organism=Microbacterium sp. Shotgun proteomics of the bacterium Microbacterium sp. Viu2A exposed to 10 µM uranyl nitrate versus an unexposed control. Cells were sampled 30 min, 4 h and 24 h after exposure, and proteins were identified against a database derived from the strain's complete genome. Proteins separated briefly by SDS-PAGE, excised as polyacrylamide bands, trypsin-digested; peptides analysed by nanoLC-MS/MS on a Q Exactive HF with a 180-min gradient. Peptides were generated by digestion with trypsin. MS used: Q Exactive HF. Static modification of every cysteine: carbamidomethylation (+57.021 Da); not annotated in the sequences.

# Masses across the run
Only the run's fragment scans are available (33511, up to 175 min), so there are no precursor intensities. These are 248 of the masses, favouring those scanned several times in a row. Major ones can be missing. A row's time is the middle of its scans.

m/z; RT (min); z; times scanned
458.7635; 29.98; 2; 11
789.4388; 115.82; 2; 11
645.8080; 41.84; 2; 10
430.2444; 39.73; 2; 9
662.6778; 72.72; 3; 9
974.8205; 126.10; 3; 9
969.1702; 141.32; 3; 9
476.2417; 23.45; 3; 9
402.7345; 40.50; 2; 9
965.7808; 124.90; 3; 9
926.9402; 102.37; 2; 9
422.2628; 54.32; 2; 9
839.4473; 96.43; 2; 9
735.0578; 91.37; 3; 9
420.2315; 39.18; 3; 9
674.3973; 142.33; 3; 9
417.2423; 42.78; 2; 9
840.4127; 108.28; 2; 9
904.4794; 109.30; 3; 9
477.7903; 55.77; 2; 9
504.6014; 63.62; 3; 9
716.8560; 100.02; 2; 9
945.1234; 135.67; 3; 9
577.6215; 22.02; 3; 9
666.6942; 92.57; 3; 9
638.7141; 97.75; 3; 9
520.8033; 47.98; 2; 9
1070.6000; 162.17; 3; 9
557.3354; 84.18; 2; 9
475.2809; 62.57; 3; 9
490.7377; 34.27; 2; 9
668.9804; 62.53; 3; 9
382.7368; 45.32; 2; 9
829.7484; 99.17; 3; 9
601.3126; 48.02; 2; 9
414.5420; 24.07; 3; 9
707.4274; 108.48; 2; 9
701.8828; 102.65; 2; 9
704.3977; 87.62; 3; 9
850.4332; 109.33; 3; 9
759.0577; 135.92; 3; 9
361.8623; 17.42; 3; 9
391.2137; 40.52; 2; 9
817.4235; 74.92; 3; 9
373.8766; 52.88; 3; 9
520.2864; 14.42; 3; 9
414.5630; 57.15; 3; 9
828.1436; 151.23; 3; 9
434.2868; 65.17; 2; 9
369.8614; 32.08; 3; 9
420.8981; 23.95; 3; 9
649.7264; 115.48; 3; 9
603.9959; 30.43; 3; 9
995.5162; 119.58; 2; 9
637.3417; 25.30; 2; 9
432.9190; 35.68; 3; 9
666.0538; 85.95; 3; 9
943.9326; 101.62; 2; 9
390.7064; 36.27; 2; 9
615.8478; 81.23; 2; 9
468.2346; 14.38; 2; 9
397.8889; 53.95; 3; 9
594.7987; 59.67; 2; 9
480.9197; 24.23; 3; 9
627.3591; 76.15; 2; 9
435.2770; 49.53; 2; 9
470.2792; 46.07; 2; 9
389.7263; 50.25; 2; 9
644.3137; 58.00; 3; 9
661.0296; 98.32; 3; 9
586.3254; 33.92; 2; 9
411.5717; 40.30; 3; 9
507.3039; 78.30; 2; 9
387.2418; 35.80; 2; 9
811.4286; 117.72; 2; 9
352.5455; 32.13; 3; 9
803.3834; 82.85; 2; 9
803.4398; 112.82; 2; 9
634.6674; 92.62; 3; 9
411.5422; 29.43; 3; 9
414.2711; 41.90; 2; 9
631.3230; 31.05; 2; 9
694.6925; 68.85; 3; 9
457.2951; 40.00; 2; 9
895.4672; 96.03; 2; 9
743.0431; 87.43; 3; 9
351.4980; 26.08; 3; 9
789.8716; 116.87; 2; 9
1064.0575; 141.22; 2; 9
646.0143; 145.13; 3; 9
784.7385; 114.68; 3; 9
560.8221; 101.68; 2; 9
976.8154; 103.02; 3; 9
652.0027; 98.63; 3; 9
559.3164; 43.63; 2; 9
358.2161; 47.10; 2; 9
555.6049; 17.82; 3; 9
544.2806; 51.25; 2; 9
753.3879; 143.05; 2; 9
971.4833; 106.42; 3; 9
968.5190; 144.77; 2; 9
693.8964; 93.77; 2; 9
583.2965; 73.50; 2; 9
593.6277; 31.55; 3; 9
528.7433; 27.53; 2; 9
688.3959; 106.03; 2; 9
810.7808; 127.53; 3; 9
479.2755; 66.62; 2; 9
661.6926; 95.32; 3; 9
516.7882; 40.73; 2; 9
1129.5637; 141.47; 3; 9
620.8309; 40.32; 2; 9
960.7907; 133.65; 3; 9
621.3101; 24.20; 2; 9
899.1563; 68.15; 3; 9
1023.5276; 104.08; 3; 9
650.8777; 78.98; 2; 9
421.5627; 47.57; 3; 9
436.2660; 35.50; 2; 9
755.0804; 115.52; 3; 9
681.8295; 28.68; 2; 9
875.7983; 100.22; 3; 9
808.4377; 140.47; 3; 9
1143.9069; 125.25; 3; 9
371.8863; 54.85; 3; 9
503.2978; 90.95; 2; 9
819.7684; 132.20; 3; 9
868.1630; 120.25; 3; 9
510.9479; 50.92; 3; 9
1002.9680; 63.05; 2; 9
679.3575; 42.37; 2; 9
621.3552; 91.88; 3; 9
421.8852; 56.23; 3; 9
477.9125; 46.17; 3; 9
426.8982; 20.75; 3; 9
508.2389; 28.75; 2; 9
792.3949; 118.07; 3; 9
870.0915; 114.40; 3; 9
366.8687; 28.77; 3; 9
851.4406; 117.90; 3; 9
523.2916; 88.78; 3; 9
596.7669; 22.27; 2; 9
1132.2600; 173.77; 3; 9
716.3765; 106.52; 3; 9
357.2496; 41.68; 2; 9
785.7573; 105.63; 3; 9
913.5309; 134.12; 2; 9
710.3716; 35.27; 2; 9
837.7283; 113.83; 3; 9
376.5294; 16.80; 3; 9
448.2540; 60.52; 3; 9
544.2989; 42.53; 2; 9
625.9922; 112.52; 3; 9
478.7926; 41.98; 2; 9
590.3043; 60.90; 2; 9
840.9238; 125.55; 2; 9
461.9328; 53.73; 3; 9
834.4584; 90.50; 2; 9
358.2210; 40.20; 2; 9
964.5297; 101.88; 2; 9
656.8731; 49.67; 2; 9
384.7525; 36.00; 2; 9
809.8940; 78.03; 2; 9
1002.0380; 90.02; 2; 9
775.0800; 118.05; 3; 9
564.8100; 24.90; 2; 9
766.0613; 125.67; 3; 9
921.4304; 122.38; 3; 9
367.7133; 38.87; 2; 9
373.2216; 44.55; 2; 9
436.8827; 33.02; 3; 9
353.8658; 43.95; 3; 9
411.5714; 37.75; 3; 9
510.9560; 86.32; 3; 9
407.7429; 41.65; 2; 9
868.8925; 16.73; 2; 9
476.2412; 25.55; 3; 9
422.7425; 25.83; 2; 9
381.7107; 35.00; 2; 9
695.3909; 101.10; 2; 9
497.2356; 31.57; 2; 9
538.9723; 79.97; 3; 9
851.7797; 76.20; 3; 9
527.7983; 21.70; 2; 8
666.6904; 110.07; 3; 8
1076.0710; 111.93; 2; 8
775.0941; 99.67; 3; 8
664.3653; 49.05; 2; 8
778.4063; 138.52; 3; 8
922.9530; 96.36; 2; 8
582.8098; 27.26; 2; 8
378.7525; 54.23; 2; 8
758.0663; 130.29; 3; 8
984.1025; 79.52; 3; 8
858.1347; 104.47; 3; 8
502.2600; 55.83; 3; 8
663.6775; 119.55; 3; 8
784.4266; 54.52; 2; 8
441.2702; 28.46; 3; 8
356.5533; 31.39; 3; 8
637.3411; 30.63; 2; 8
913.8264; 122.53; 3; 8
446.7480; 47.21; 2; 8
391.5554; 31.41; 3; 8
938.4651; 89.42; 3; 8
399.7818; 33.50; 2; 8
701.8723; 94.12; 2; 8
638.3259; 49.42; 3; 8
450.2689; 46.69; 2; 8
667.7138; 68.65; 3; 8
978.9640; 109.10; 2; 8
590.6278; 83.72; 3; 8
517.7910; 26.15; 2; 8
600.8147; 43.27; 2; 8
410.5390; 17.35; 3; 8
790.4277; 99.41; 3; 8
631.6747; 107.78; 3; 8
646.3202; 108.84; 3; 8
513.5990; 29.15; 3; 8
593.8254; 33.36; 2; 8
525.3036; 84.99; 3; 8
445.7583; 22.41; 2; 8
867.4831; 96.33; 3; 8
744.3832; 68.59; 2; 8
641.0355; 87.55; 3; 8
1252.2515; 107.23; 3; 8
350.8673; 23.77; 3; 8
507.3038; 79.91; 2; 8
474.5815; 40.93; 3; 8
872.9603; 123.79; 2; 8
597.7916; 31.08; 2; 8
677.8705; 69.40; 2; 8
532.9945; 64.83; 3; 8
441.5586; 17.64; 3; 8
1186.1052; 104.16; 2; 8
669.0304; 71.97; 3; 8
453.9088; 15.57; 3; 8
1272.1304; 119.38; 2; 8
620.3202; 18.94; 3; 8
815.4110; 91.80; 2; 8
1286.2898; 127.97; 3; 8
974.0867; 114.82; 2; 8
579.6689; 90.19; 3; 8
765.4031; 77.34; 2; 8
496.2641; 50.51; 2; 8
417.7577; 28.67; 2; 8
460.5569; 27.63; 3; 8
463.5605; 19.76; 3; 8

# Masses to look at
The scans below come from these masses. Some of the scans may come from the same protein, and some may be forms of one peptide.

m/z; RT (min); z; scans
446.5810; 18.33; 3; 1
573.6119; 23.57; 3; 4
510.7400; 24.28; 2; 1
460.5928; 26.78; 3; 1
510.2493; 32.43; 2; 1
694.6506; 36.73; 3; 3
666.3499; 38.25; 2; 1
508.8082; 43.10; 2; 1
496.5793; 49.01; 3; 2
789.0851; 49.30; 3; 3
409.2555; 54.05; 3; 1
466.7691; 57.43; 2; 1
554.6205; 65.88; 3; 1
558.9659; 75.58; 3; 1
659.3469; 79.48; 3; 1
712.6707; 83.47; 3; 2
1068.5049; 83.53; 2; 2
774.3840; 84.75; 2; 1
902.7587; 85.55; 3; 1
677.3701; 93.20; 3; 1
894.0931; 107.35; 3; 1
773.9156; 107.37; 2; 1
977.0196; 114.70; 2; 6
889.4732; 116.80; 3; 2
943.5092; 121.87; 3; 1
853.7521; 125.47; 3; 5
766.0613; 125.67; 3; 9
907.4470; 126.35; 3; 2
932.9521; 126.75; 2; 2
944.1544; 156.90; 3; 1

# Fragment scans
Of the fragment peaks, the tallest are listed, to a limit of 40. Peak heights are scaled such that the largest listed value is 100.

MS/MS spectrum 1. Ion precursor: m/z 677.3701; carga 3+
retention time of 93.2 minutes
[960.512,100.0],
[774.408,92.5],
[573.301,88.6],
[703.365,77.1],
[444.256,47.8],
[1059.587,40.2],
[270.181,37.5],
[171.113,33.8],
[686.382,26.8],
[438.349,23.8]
Putative peptide: AVVIAEAPGYVSVASEIQAR (0.90)
What each peak is:
ion	m/z
y9	960.512
y7	774.408
y6	703.365
y10	1059.587
b3	270.181
b2	171.113

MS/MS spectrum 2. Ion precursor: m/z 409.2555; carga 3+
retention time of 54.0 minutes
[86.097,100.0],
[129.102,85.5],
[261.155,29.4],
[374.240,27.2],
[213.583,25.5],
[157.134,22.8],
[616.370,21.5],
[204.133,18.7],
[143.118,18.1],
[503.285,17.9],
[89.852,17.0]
Putative peptide: ALKPVTLELGGK (0.90)
What each peak is:
ion	m/z
imm(L/I)	86.097
y1-H2O	129.102
y3	261.155
y4	374.240
a2	157.134
y6	616.370
y2	204.133
y5	503.285

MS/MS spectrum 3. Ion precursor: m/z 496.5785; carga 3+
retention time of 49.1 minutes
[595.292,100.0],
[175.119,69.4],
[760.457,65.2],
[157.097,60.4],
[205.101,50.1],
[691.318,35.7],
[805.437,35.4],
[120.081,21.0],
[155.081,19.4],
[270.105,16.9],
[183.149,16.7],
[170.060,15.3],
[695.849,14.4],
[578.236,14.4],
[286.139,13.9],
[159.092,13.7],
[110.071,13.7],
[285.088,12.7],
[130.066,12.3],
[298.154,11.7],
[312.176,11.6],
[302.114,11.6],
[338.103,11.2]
Putative peptide: DGLQPGDPLPGEHR (0.90)
What each peak is:
ion	m/z
y5	595.292
y1	175.119
y7	805.437
b3	286.139
imm(H)	110.071
y5++	298.154
y2	312.176

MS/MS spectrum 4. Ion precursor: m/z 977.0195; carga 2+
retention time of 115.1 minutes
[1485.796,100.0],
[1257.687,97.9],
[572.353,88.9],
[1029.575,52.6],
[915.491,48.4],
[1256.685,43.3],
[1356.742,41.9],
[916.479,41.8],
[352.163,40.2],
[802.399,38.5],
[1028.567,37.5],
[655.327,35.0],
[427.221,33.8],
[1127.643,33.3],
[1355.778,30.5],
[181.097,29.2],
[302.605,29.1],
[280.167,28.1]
Putative peptide: GNPTVEVEVLLDDGIVQR (0.90)
What each peak is:
ion	m/z
y5	572.353
y8	915.491
y11	1256.685
b4-H2O	352.163
y7	802.399
y9	1028.567
int PTVEVE	655.327
int PTVE	427.221
y10	1127.643

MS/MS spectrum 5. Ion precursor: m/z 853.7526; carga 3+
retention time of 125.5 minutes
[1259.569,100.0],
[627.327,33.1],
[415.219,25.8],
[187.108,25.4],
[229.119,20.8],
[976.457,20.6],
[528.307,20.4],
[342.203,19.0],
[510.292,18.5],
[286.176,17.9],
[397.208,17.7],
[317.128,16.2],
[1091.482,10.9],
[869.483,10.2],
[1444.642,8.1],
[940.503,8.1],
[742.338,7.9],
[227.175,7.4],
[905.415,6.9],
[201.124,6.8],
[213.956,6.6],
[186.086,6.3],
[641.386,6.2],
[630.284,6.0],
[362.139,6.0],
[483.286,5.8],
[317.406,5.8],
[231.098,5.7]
Putative peptide: SVVELILTEMGQPADAYDHVTDR (0.99)
What each peak is:
ion	m/z
y11	1259.569
y5	627.327
b4	415.219
b2	187.108
int VE	229.119
y8	976.457
b5	528.307
int VEL	342.203
b5-H2O	510.292
b3	286.176
b4-H2O	397.208
int MGQ	317.128
y9	1091.482
y13	1444.642
y6	742.338
int LI	227.175
y7	905.415
int VT	201.124
int GQ	186.086
b6	641.386
y11++	630.284
int TEM	362.139
int TE	231.098

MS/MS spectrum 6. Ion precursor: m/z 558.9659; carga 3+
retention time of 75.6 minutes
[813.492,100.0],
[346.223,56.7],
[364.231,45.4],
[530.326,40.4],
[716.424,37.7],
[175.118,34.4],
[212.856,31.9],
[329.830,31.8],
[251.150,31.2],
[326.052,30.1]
Putative peptide: HLLPGNDDPSVIELR (0.90)
What each peak is:
ion	m/z
y7	813.492
b3-H2O	346.223
b3	364.231
y4	530.326
y6	716.424
y1	175.118
b2	251.150

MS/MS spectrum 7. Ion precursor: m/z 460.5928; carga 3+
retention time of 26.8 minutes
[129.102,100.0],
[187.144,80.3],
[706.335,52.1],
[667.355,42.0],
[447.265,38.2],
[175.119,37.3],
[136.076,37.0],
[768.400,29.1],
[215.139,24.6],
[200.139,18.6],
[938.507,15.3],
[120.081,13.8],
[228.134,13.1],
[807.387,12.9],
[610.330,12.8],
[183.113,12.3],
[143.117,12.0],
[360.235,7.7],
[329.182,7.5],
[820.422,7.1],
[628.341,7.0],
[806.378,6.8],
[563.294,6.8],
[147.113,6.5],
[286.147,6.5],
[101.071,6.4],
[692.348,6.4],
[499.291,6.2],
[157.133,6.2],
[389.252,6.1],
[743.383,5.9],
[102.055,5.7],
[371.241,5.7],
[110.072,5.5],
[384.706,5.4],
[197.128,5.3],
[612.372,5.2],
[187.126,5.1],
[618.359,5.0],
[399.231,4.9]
Putative peptide: AKELGLTGYSGKR (0.99)
What each peak is:
ion	m/z
y6	667.355
y4	447.265
y1	175.119
imm(Y)	136.076
y7	768.400
b2	200.139
y9	938.507
y5	610.330
b2-NH3	183.113
y3	360.235
b3	329.182
b5	499.291
imm(E)	102.055
y7++	384.706
b6	612.372

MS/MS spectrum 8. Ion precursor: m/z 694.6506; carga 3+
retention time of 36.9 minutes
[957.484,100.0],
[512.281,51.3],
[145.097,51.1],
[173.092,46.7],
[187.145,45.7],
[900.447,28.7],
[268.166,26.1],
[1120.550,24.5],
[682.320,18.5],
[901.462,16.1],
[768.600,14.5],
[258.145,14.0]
Putative peptide: ATISNCSNNYGPYQHVEK (0.90)
What each peak is:
ion	m/z
y8	957.484
y4	512.281
a2	145.097
b2	173.092
y7	900.447
b3-H2O	268.166
y9	1120.550
y2-H2O	258.145

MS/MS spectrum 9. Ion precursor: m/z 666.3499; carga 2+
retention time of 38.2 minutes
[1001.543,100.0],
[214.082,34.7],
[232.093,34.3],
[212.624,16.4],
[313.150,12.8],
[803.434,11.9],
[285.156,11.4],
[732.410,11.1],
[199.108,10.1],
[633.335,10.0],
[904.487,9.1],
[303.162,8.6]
Putative peptide: SGSVPTAVSANVSR (0.90)
What each peak is:
ion	m/z
y10	1001.543
b3-H2O	214.082
b3	232.093
b4-H2O	313.150
y8	803.434
int ANV	285.156
y7	732.410
int PT	199.108
y6	633.335
y9	904.487

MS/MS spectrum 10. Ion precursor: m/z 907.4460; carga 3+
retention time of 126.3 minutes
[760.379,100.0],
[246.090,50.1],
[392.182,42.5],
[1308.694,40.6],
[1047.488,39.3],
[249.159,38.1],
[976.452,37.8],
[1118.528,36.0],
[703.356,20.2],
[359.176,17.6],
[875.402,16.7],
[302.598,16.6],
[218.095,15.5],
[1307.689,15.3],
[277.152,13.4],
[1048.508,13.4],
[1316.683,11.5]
Putative peptide: no reliable match

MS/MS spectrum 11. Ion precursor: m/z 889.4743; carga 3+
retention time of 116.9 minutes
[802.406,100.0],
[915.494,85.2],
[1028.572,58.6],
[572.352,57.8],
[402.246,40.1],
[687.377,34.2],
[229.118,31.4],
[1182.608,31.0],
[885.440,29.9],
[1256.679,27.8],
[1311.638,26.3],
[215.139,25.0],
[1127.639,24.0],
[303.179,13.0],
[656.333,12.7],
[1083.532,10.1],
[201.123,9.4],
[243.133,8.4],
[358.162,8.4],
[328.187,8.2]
Relative to scan 4, the neutral mass is about 713.38 Da heavier. Recurring here: that scan's y5, y7, y8, y9, y10 and y11.
Putative peptide: EILDSRGNPTVEVEVLLDDGIVQR (0.99)
What each peak is:
ion	m/z
y7	802.406
y8	915.494
y9	1028.572
y5	572.352
y3	402.246
y6	687.377
int LD	229.118
b11	1182.608
b8	885.440
y11	1256.679
b12	1311.638
a2	215.139
y10	1127.639
y2	303.179
b12++	656.333
b10	1083.532
int TV	201.123
b2	243.133
int EVE	358.162
int VEV	328.187

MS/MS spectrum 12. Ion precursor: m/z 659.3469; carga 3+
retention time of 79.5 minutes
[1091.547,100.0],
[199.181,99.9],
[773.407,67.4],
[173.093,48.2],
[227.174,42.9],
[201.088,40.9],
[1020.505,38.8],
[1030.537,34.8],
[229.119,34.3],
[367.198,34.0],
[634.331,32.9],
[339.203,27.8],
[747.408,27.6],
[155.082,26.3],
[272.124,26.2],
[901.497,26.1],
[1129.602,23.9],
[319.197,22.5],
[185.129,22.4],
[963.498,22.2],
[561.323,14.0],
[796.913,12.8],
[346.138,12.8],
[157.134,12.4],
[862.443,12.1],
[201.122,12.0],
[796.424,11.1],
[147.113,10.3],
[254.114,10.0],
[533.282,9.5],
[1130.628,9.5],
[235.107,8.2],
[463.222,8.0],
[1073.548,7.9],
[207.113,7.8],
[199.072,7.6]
Putative peptide: EAALVESFVEKPDLETAK (0.99)
What each peak is:
ion	m/z
y7	773.407
a2	173.093
b2	201.088
y9	1030.537
b4-H2O	367.198
b3	272.124
y8	901.497
y10	1129.602
y3	319.197
y5	561.323
y2-NH3	201.122
y14++	796.424
y1	147.113
b3-H2O	254.114
int VESF	463.222
Probable co-eluting peptide: LLAGTDITWTAR/2 at m/z 659.36, with b2 227.174, y4 533.282, y5 634.331, y7 862.443, y9 1020.505, y10 1091.547

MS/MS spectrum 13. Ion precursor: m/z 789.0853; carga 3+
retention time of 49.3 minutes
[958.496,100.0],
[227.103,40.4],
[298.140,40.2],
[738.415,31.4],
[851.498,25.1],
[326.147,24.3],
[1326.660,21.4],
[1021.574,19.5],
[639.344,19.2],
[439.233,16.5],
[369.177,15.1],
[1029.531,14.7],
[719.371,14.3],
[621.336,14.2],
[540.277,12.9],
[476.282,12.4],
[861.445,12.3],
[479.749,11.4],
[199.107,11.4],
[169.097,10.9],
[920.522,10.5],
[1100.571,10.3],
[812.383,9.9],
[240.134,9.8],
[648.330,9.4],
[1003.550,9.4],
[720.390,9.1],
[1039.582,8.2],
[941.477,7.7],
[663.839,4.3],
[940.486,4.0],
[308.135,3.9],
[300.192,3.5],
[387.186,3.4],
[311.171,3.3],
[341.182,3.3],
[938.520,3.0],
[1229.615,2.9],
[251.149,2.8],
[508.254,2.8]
Putative peptide: TSHITVVLSTPEAAPAAAGDSNKK (0.99)
What each peak is:
ion	m/z
y10	958.496
int PE	227.103
int PEA	298.140
b7	738.415
b8	851.498
b3	326.147
y14	1326.660
b10-H2O	1021.574
b6	639.344
b4	439.233
int PEAA	369.177
y11	1029.531
y7	719.371
b6-H2O	621.336
b5	540.277
y4	476.282
y9	861.445
y10++	479.749
int TP	199.107
int AP	169.097
b9-H2O	920.522
y12	1100.571
int AAP	240.134
y6	648.330
b10	1039.582
y10-NH3	941.477
y14++	663.839
y10-H2O	940.486
b3-H2O	308.135
int TVV	300.192
y8-NH3++	387.186
b6-H2O++	311.171
b9	938.520
y13	1229.615
int HI	251.149

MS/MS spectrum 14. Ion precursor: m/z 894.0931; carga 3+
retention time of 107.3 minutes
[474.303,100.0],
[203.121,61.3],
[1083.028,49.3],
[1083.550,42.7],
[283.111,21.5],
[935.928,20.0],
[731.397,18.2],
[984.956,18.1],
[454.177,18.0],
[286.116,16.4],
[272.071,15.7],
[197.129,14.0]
Putative peptide: VMNGNPVVFFDDVEDRDAADSLVR (0.60)
What each peak is:
ion	m/z
y4	474.303
a2	203.121
y19++	1083.028
y7	731.397
y17++	984.956
int NGN	286.116
int PV	197.129

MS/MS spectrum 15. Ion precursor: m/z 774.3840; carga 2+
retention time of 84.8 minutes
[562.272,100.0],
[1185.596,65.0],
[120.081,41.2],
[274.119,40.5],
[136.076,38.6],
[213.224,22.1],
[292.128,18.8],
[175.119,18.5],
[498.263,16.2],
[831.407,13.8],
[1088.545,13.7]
Putative peptide: GSFAPTGVAWGIDNR (0.90)
What each peak is:
ion	m/z
y11	1185.596
imm(F)	120.081
b3-H2O	274.119
b3	292.128
y1	175.119
y7	831.407
y10	1088.545

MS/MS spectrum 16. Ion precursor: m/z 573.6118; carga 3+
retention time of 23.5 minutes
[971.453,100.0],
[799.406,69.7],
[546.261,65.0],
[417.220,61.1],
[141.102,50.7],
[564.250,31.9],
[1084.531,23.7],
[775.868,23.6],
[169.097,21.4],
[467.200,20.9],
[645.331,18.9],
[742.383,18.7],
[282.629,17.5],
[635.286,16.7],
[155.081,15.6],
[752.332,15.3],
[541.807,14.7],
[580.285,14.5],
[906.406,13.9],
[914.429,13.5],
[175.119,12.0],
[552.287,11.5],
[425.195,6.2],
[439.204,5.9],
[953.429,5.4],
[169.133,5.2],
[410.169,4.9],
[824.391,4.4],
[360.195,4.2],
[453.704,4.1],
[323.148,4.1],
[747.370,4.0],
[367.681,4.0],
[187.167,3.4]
Putative peptide: APGSANHIGDGPVEGGQR (0.99)
What each peak is:
ion	m/z
y10	971.453
y8	799.406
y5	546.261
y4	417.220
a2	141.102
int PGSANH	564.250
y11	1084.531
y16++	775.868
b2	169.097
y6	645.331
y7	742.383
b7	635.286
int PG	155.081
y9	914.429
y1	175.119
y17++	824.391
y3	360.195
int ANH	323.148

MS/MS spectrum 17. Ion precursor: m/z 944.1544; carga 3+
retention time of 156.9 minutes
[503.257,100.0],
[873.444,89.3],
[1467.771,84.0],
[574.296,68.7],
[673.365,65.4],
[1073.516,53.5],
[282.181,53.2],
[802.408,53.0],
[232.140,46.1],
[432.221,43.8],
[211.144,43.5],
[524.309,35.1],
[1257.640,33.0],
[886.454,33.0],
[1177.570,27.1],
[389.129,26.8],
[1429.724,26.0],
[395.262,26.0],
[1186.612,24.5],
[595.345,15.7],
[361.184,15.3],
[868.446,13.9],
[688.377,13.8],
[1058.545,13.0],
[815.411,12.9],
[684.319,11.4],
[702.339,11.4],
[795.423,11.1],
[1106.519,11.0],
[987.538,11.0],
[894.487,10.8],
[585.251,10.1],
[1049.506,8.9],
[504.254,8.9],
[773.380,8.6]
Putative peptide: DGTDVTLLAYGASVPLALEAAEVAAAEGR (0.99)
What each peak is:
ion	m/z
y5	503.257
y9	873.444
y15	1467.771
y6	574.296
y7	673.365
y11	1073.516
int PLA	282.181
y8	802.408
y2	232.140
y4	432.221
int PL	211.144
int PLALE	524.309
y13	1257.640
b9	886.454
b12	1177.570
b4	389.129
int PLAL	395.262
y12	1186.612
int PLALEA	595.345
y3	361.184
b9-H2O	868.446
b8	815.411
b7-H2O	684.319
b7	702.339
b11	1106.519
b10	1049.506

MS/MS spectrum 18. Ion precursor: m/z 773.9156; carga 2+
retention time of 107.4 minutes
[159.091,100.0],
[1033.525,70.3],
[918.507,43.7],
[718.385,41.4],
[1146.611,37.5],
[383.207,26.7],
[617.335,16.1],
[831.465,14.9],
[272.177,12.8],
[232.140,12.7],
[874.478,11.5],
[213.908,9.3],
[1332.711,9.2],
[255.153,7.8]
Putative peptide: LTWLDSITSQAVGR (0.99)
What each peak is:
ion	m/z
imm(W)	159.091
y10	1033.525
y9	918.507
y7	718.385
y11	1146.611
b3-H2O	383.207
y6	617.335
y8	831.465
y2	232.140
y12	1332.711

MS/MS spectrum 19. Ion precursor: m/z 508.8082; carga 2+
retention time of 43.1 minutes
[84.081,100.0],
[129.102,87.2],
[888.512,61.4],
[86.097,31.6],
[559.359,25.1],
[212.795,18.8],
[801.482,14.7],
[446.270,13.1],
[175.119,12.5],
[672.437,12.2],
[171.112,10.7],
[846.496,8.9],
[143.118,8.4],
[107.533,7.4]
Putative peptide: KSELISALR (0.99)
What each peak is:
ion	m/z
imm(K-NH3)	84.081
y8	888.512
imm(L/I)	86.097
y5	559.359
y7	801.482
y4	446.270
y1	175.119
y6	672.437

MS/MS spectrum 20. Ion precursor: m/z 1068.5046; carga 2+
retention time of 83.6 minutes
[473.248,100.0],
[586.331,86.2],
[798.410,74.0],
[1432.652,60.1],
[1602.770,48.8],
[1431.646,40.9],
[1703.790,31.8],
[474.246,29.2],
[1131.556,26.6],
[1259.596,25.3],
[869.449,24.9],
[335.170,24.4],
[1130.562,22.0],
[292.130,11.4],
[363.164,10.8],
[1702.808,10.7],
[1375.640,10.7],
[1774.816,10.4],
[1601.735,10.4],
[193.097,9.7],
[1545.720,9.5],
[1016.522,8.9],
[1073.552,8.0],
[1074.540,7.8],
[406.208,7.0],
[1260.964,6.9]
Putative peptide: AAGYATGLGDEGGFAPDLPSNR (0.99)
What each peak is:
ion	m/z
y4	473.248
y5	586.331
y7	798.410
y14 isotope	1432.652
y14	1431.646
y11 isotope	1131.556
y12	1259.596
y8	869.449
a4	335.170
y11	1130.562
int AGY	292.130
b4	363.164
y17	1702.808
y16	1601.735
y9	1016.522
y10	1073.552

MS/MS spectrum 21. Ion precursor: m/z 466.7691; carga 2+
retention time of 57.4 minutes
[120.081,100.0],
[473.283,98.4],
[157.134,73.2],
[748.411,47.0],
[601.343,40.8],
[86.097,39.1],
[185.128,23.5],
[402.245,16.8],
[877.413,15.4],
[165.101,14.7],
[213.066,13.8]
Putative peptide: ALFQAINR (0.99)
What each peak is:
ion	m/z
imm(F)	120.081
y4	473.283
a2	157.134
y6	748.411
y5	601.343
imm(L/I)	86.097
b2	185.128
y3	402.245

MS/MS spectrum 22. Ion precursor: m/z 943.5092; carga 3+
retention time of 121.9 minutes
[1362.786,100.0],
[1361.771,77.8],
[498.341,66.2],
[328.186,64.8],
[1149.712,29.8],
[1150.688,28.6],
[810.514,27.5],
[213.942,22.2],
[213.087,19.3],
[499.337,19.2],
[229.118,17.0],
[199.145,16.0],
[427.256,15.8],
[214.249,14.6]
Putative peptide: VVEVVESGPDVEEVPDPLEAQIPLIR (0.90)
What each peak is:
ion	m/z
y12 isotope	1362.786
y12	1361.771
y4	498.341
b3	328.186
y10	1149.712
y7	810.514
int PD	213.087
int VE	229.118
b2	199.145
b4	427.256

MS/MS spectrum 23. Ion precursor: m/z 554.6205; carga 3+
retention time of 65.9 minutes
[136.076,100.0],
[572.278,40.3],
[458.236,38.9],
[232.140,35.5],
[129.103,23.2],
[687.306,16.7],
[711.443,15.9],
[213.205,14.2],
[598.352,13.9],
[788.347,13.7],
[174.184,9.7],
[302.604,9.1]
Putative peptide: GGLKLELYTDNPEGR (0.99)
What each peak is:
ion	m/z
imm(Y)	136.076
y5	572.278
y4	458.236
y2	232.140
y6	687.306
b7	711.443
b6	598.352
y7	788.347

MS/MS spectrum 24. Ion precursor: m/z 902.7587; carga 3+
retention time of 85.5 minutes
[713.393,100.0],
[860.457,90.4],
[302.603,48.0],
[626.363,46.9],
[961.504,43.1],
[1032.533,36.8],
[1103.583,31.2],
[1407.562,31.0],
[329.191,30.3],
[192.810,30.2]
Putative peptide: MADESDSKDVVDDPVAATFSPSLPGR (0.90)
What each peak is:
ion	m/z
y7	713.393
y8	860.457
y6	626.363
y9	961.504
y10	1032.533
y11	1103.583
b13	1407.562
y3	329.191

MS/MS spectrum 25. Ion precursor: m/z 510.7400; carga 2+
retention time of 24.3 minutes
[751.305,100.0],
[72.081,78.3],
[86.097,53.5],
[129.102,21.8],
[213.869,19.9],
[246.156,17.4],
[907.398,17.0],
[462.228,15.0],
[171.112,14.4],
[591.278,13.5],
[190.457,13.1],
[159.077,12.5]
Putative peptide: LGVCESEAR (0.90)
What each peak is:
ion	m/z
y6	751.305
imm(V)	72.081
imm(L/I)	86.097
y2	246.156
y8	907.398
y4	462.228
b2	171.112
y5	591.278

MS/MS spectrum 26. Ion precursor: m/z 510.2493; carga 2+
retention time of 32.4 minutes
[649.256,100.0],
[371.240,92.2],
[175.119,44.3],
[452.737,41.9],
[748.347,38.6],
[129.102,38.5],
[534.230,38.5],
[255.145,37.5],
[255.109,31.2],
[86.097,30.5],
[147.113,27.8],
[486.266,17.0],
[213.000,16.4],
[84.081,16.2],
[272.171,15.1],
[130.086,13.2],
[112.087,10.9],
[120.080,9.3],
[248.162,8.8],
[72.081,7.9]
Putative peptide: DRFDDVPR (0.99)
What each peak is:
ion	m/z
b5	649.256
y3	371.240
y1	175.119
y7++	452.737
b4	534.230
y2-NH3	255.145
b2-NH3	255.109
y4	486.266
y2	272.171
imm(R-NH3)	112.087
imm(F)	120.080
imm(V)	72.081

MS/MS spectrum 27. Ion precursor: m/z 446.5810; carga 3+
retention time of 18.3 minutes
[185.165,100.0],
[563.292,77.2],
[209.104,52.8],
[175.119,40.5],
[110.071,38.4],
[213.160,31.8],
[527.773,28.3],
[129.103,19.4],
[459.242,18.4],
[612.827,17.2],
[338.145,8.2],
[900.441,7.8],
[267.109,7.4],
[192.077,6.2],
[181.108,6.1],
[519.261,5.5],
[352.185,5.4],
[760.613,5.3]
Putative peptide: LVAHETENLRR (0.99)
What each peak is:
ion	m/z
a2	185.165
y9++	563.292
int AH	209.104
y1	175.119
imm(H)	110.071
b2	213.160
y8++	527.773
y7++	459.242
y10++	612.827
int AHE	338.145
int HE	267.109
int AH-CO	181.108
y8-NH3++	519.261
y8+++	352.185

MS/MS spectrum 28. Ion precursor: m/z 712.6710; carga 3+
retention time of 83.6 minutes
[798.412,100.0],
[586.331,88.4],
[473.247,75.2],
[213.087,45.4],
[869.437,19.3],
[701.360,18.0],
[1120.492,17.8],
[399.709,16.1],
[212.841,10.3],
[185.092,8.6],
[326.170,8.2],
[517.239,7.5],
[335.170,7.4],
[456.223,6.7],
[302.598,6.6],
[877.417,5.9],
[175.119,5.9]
The same neutral mass as scan 20, in a different charge state and at about the same time. Recurring here: that scan's y4, y5 and y7.
Putative peptide: AAGYATGLGDEGGFAPDLPSNR (0.90)
What each peak is:
ion	m/z
y7	798.412
y5	586.331
y4	473.247
int PD	213.087
y6	701.360
b13	1120.492
y7++	399.709
int PS	185.092
int PDL	326.170
b6-H2O	517.239
y4-NH3	456.223
y1	175.119

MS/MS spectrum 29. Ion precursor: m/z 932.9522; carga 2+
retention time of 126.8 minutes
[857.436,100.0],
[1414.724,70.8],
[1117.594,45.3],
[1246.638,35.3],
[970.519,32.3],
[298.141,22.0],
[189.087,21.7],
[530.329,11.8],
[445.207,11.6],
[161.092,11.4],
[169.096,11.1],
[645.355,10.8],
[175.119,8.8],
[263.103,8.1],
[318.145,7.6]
Putative peptide: STFDPAEFLPDDLLER (0.99)
What each peak is:
ion	m/z
y7	857.436
y12	1414.724
y9	1117.594
y10	1246.638
y8	970.519
int PAE	298.141
b2	189.087
y4	530.329
int PAEF	445.207
a2	161.092
int PA	169.096
y5	645.355
y1	175.119
int FD	263.103
b3-H2O	318.145

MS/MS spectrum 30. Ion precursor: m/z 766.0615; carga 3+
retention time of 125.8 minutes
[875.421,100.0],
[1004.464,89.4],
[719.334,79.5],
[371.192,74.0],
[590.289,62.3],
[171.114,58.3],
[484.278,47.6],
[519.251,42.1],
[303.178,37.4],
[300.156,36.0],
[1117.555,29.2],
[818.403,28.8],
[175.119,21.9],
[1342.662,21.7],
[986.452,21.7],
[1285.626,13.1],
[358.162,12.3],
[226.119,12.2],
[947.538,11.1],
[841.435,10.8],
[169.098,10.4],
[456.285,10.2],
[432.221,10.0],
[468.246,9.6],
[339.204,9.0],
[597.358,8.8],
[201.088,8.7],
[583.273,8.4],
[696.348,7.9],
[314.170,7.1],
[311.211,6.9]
Putative peptide: AVEAIIDELGPAIEGVEASEQR (0.99)
What each peak is:
ion	m/z
y8	875.421
y9	1004.464
y6	719.334
b4	371.192
y5	590.289
b2	171.114
b5	484.278
y4	519.251
y2	303.178
b3	300.156
y10	1117.555
y7	818.403
y1	175.119
y13	1342.662
y9-H2O	986.452
y12	1285.626
int IDE	358.162
int GPA	226.119
b8	841.435
int PA	169.098
a5	456.285
y3	432.221
int PAIEG	468.246
int LGPA	339.204
b6	597.358
int EA	201.088
int EAI	314.170

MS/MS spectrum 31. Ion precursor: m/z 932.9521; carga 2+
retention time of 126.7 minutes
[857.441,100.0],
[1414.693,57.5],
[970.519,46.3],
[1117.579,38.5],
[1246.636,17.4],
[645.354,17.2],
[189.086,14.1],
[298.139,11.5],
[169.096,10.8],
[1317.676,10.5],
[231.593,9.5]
Same precursor as scan 29 and at about the same time. Recurring here: that scan's b2, y5, y7, y8, y9, y10 and y12.
Putative peptide: STFDPAEFLPDDLLER (0.99)
What each peak is:
ion	m/z
y7	857.441
y12	1414.693
y8	970.519
y9	1117.579
y10	1246.636
y5	645.354
b2	189.086
int PAE	298.139
int PA	169.096
y11	1317.676

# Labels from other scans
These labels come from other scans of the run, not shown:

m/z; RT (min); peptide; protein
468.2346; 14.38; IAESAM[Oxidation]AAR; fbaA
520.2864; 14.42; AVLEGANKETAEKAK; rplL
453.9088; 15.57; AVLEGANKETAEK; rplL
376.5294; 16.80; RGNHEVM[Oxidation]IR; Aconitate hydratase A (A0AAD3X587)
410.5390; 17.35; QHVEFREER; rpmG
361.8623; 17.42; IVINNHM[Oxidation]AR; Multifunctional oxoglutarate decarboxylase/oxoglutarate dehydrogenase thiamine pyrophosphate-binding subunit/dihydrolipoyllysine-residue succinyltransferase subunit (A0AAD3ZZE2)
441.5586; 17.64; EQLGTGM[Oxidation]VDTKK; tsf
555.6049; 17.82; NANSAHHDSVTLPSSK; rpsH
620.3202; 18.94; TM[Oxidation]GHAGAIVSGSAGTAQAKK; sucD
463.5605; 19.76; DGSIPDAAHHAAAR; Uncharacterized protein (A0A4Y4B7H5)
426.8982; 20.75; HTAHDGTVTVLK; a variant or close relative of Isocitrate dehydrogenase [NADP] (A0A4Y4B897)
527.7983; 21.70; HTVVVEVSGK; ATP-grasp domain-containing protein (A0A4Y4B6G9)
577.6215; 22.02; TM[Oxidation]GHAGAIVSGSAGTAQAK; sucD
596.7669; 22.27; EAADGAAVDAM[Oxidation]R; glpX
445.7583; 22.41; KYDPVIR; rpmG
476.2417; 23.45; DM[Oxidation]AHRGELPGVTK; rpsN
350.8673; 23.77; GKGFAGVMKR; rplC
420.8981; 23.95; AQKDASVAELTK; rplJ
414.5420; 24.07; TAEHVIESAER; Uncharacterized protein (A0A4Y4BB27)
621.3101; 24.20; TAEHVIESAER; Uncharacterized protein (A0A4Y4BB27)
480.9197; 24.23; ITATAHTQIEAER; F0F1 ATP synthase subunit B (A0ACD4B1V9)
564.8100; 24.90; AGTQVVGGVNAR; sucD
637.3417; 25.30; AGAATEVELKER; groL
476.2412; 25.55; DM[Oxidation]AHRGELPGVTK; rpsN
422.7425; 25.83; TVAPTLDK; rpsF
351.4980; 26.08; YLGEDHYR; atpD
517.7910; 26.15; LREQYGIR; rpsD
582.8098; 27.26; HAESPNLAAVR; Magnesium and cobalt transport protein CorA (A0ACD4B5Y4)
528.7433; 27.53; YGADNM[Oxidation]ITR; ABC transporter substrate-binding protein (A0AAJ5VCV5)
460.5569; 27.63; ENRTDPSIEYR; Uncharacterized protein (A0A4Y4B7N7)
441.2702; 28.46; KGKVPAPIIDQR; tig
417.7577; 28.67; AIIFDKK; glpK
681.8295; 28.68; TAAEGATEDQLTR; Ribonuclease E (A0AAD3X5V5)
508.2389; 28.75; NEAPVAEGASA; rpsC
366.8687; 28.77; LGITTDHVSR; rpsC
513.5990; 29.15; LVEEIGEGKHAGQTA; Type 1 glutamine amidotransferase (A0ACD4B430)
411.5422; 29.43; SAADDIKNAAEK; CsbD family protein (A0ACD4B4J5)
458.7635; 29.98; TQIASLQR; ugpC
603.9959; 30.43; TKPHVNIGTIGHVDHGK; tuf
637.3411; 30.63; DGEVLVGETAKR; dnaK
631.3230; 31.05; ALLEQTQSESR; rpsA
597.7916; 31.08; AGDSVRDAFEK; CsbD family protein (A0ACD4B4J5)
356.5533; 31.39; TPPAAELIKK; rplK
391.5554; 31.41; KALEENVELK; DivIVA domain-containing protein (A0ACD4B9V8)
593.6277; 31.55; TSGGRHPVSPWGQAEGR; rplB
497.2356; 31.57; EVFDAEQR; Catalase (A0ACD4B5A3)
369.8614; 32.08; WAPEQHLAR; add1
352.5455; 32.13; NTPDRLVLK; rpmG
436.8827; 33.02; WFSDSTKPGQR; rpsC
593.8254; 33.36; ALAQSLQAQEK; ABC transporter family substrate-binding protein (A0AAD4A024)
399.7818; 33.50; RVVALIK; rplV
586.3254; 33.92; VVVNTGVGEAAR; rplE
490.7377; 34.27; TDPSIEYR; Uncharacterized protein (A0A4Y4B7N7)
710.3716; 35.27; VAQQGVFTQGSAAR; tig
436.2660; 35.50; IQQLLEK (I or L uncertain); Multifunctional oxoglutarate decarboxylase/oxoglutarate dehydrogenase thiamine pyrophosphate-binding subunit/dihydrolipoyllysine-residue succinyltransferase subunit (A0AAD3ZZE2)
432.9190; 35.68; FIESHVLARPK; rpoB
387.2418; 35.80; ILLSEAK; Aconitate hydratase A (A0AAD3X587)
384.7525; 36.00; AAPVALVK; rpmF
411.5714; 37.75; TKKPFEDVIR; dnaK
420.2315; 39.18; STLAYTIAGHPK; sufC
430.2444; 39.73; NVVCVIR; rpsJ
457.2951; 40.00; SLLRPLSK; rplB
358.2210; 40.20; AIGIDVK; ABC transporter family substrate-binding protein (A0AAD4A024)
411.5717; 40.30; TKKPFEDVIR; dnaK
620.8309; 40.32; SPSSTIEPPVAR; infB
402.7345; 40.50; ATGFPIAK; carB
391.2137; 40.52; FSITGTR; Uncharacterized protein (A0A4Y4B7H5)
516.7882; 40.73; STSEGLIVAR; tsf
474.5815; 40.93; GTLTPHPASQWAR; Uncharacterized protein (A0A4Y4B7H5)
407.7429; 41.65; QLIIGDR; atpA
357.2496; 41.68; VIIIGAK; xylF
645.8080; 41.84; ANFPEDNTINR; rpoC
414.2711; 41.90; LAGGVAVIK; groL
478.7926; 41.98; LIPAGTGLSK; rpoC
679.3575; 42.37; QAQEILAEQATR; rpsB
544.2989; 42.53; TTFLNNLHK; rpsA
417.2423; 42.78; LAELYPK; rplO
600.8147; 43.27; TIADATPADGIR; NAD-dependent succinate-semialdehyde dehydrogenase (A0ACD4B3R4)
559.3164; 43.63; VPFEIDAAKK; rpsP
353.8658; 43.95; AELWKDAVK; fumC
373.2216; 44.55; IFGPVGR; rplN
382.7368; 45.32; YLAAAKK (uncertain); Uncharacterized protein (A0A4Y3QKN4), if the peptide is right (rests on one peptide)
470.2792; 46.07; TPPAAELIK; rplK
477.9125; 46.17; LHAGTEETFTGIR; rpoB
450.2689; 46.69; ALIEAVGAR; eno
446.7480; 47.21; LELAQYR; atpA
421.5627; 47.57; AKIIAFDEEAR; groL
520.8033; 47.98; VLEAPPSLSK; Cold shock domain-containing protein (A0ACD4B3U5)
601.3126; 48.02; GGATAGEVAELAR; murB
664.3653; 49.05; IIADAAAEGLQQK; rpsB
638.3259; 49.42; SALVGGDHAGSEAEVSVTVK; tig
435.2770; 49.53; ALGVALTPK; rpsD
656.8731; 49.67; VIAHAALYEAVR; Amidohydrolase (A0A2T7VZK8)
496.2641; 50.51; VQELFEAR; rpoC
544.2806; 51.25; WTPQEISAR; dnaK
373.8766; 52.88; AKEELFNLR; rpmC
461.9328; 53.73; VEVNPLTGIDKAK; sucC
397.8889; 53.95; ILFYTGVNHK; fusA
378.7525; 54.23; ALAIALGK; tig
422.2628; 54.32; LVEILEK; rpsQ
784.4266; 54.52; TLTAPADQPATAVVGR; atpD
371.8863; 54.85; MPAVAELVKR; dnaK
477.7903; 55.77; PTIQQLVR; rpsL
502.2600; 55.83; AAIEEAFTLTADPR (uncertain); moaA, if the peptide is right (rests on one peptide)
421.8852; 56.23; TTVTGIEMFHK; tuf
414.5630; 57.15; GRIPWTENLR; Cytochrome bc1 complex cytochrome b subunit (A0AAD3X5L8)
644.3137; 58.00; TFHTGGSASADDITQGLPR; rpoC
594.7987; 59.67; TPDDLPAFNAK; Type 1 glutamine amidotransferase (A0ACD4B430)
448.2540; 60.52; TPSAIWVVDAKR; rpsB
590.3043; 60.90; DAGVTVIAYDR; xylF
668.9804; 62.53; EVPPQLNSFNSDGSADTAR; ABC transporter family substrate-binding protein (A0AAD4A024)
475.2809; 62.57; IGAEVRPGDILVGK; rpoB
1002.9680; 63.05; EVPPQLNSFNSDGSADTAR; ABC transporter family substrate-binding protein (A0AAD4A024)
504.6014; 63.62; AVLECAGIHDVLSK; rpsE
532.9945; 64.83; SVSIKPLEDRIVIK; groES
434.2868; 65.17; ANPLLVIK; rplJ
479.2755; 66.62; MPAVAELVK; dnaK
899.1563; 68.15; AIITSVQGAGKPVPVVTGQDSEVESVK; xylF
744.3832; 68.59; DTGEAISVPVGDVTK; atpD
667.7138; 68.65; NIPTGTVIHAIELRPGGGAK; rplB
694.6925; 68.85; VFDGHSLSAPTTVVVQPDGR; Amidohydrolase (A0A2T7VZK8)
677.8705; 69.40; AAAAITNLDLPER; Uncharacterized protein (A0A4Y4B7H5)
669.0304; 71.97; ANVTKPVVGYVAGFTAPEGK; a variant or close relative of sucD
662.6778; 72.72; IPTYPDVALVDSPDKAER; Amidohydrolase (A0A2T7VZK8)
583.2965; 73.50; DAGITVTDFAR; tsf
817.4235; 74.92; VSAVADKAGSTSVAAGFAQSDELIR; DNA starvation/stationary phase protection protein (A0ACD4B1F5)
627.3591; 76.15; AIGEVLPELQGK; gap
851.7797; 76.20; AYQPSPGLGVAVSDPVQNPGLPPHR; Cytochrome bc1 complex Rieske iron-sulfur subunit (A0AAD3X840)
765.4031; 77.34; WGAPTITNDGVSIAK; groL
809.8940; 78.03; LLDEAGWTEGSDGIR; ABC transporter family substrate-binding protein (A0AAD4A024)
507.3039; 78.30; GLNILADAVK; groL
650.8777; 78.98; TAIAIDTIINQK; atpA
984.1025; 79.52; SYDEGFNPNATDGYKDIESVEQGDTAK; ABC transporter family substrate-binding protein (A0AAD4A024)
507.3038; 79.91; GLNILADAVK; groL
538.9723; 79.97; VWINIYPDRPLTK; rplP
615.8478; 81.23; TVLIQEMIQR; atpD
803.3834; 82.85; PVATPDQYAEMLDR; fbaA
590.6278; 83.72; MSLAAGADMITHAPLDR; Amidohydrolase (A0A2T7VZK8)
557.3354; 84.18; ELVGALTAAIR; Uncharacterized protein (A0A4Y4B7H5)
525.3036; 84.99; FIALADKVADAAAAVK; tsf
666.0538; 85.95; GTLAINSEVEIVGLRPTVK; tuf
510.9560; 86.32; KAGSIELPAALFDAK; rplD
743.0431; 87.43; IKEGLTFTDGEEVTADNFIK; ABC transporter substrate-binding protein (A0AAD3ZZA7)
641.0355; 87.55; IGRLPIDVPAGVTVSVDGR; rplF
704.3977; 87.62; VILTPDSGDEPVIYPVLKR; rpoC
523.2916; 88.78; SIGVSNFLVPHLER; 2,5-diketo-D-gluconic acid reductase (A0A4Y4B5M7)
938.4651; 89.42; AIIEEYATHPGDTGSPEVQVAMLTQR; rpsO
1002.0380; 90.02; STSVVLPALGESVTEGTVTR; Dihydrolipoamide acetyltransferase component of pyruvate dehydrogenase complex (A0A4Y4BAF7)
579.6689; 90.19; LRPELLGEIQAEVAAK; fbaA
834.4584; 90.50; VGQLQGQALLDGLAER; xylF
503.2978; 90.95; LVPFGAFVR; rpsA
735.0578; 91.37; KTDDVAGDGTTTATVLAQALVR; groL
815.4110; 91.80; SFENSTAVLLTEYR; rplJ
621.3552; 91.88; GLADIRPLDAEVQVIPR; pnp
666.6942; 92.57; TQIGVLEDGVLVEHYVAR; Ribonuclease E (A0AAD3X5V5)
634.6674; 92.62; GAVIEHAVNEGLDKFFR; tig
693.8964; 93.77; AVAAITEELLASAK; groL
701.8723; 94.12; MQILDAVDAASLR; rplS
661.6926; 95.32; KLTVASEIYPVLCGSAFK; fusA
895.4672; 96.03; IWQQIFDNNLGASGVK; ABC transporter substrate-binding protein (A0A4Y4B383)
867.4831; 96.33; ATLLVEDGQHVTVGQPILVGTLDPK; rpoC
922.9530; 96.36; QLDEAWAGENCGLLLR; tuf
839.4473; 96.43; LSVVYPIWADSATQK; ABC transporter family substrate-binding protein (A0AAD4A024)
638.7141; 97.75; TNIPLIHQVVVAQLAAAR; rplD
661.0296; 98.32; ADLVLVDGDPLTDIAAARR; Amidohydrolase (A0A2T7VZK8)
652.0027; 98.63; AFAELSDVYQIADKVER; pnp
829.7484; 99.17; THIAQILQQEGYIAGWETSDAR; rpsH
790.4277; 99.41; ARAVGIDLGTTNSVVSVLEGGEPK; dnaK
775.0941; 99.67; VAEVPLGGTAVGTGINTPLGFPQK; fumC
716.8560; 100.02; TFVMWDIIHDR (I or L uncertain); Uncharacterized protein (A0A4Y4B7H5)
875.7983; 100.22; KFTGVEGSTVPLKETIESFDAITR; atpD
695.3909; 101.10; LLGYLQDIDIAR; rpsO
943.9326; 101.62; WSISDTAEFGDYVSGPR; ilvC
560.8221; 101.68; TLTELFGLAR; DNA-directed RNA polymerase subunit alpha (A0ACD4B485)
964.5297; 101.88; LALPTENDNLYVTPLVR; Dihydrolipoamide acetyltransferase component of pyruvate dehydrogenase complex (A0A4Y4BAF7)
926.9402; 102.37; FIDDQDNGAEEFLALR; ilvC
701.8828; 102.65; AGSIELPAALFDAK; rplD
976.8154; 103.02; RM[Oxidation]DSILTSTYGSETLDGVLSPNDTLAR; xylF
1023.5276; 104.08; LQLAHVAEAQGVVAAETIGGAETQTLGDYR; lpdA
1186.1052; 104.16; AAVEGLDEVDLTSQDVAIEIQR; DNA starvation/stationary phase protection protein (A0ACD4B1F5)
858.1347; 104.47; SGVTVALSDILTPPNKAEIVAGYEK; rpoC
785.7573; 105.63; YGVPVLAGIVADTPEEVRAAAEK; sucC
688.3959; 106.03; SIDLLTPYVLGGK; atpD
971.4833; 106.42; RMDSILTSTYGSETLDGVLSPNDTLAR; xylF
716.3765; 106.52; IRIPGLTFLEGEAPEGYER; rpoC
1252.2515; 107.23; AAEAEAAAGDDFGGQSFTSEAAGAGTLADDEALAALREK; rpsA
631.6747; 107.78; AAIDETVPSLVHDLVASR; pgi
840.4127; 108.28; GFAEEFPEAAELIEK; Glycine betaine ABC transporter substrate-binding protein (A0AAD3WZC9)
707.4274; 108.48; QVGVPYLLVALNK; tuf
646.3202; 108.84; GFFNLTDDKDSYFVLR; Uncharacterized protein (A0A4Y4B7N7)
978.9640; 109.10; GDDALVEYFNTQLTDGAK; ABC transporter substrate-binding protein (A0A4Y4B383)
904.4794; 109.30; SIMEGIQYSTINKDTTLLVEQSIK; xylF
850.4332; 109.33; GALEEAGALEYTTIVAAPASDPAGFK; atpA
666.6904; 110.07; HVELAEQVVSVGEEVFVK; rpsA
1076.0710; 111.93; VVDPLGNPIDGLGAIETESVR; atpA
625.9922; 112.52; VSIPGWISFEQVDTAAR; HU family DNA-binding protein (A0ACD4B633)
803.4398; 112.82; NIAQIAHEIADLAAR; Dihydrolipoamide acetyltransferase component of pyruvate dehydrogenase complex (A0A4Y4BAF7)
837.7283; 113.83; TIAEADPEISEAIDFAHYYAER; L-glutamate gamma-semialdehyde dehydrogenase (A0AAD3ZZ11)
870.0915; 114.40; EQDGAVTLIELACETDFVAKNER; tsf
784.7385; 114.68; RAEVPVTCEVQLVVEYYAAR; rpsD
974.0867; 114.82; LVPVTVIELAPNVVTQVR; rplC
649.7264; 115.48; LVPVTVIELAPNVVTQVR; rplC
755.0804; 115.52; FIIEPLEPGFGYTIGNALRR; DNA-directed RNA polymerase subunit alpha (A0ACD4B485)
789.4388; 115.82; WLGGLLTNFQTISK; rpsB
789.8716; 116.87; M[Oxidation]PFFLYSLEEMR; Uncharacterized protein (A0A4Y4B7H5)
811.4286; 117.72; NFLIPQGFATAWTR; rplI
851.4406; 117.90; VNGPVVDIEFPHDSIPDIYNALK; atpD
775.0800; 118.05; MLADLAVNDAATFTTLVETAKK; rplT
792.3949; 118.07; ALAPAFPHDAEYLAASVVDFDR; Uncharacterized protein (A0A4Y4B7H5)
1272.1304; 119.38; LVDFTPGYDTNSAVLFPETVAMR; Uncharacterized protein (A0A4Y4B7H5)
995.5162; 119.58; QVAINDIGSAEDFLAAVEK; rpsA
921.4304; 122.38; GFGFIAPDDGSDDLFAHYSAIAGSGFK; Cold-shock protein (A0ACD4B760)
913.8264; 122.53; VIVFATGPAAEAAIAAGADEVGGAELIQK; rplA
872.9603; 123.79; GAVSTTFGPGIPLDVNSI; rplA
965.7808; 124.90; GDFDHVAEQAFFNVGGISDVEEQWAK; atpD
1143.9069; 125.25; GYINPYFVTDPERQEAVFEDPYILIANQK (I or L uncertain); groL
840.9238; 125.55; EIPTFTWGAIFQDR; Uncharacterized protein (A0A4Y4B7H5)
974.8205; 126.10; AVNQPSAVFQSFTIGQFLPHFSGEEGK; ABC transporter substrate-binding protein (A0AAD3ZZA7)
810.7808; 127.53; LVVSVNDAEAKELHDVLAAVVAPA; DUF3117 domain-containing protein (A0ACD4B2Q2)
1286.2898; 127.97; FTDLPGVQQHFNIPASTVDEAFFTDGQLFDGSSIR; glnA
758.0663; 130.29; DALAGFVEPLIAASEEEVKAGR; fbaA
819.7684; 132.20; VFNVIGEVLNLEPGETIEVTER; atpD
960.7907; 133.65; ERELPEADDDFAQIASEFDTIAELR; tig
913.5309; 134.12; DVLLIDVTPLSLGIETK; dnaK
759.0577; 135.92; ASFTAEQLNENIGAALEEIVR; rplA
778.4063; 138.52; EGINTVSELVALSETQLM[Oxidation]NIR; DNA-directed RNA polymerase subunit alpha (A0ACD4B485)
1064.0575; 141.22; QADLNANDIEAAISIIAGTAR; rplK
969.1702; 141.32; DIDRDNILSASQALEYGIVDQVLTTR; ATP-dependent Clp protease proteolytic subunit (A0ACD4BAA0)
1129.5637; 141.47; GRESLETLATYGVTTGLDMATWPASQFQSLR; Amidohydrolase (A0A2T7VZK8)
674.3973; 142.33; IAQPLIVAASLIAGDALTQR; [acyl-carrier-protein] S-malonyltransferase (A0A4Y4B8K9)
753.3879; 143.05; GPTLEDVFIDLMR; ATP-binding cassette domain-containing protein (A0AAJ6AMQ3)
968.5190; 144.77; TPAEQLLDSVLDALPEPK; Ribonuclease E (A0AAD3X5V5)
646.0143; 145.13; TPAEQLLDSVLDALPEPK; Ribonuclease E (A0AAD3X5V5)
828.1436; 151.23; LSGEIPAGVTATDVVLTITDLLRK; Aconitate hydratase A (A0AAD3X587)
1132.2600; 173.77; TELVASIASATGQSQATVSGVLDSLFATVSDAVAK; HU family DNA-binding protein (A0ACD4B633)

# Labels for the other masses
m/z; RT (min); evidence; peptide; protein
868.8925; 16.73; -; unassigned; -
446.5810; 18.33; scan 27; LVAHETENLRR; GntR family transcriptional regulator (A0ACD4B4X4)
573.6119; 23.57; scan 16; APGSANHIGDGPVEGGQR; Uncharacterized protein (A0ACD4B292)
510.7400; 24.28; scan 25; LGVCESEAR; FHA domain-containing protein (A0AAD3X0U1)
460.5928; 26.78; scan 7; AKELGLTGYSGKR; Rho termination factor N-terminal domain-containing protein (A0ACD4B505)
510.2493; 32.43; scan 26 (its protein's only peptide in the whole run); DRFDDVPR; LytR C-terminal domain-containing protein (A0AAJ5SLU4) (rests on one peptide)
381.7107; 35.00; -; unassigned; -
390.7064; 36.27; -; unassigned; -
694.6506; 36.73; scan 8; ATISNCSNNYGPYQHVEK; rfbB
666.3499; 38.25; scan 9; SGSVPTAVSANVSR; FHA domain-containing protein (A0AAD3X0U1)
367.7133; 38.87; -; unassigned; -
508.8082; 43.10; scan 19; KSELISALR; Rho termination factor N-terminal domain-containing protein (A0ACD4B505)
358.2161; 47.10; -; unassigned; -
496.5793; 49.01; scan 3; DGLQPGDPLPGEHR; GntR family transcriptional regulator (A0AAJ6AMJ2)
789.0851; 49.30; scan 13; TSHITVVLSTPEAAPAAAGDSNKK; rplV
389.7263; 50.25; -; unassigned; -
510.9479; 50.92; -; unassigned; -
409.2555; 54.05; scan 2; ALKPVTLELGGK; Aldehyde dehydrogenase (A0AAD3ZZM3)
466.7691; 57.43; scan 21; ALFQAINR; FHA domain-containing protein (A0AAD3X0U1)
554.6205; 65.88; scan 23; GGLKLELYTDNPEGR; rimM
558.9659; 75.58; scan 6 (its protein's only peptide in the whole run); HLLPGNDDPSVIELR; Methyltransferase (A0A4Y4B0F7) (rests on one peptide)
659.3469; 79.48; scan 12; EAALVESFVEKPDLETAK; Sugar phosphate nucleotidyltransferase (A0ACD4B9V6)
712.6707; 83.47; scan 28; AAGYATGLGDEGGFAPDLPSNR; eno
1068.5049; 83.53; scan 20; AAGYATGLGDEGGFAPDLPSNR; eno
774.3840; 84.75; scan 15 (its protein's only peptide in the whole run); GSFAPTGVAWGIDNR; Glutamine synthetase (A0AAD3ZZK1) (rests on one peptide)
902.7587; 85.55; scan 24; MADESDSKDVVDDPVAATFSPSLPGR; FHA domain-containing protein (A0AAD3X0U1)
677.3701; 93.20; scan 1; AVVIAEAPGYVSVASEIQAR; Alpha-ketoacid dehydrogenase subunit beta (A0A4Y4B7J1)
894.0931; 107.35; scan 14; VMNGNPVVFFDDVEDRDAADSLVR (uncertain); rimM, if the peptide is right
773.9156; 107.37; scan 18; LTWLDSITSQAVGR; Folate-binding protein (A0ACD4B3J0)
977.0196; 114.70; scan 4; GNPTVEVEVLLDDGIVQR; eno
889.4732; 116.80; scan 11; EILDSRGNPTVEVEVLLDDGIVQR; eno
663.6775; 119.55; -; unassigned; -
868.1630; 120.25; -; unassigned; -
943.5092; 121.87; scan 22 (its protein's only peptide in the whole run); VVEVVESGPDVEEVPDPLEAQIPLIR; 5'-3' exonuclease (A0AAJ5VDR1) (rests on one peptide)
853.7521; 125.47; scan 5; SVVELILTEMGQPADAYDHVTDR; rfbB
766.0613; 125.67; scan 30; AVEAIIDELGPAIEGVEASEQR; eno
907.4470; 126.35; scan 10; unassigned; -
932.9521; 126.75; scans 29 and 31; STFDPAEFLPDDLLER; Acyl-CoA/acyl-ACP dehydrogenase (A0AAJ5SKD5)
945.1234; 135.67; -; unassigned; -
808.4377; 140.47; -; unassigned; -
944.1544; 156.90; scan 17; DGTDVTLLAYGASVPLALEAAEVAAAEGR; Alpha-ketoacid dehydrogenase subunit beta (A0A4Y4B7J1)
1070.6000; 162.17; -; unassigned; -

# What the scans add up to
- Scans 1 and 17: 2 peptides of Alpha-ketoacid dehydrogenase subunit beta (F6W70_14765, A0A4Y4B7J1, Microbacterium maritypicum). These scans cover residues 214-242 and 270-289 of its 341 residues.
- Scans 4, 11, 20, 28 and 30: 4 peptides of Phosphopyruvate hydratase (eno, A0ACD4B373, Microbacterium maritypicum). These scans cover residues 11-34, 67-88 and 195-216 of its 426 residues.
- Scans 5 and 8: 2 peptides of dTDP-glucose 4,6-dehydratase (rfbB, A0AAJ5V9M6, Microbacterium maritypicum). These scans cover residues 170-187 and 249-271 of its 332 residues.
- Scans 7 and 19: 2 peptides of Rho termination factor N-terminal domain-containing protein (NMQ05_15330, A0ACD4B505, Microbacterium maritypicum). These scans cover residues 65-86 of its 88 residues.
- Scans 9, 21, 24 and 25: 4 peptides of FHA domain-containing protein (F6W70_12155, A0AAD3X0U1, Microbacterium maritypicum). These scans cover residues 362-370, 879-904, 1189-1202 and 1413-1420 of its 1499 residues.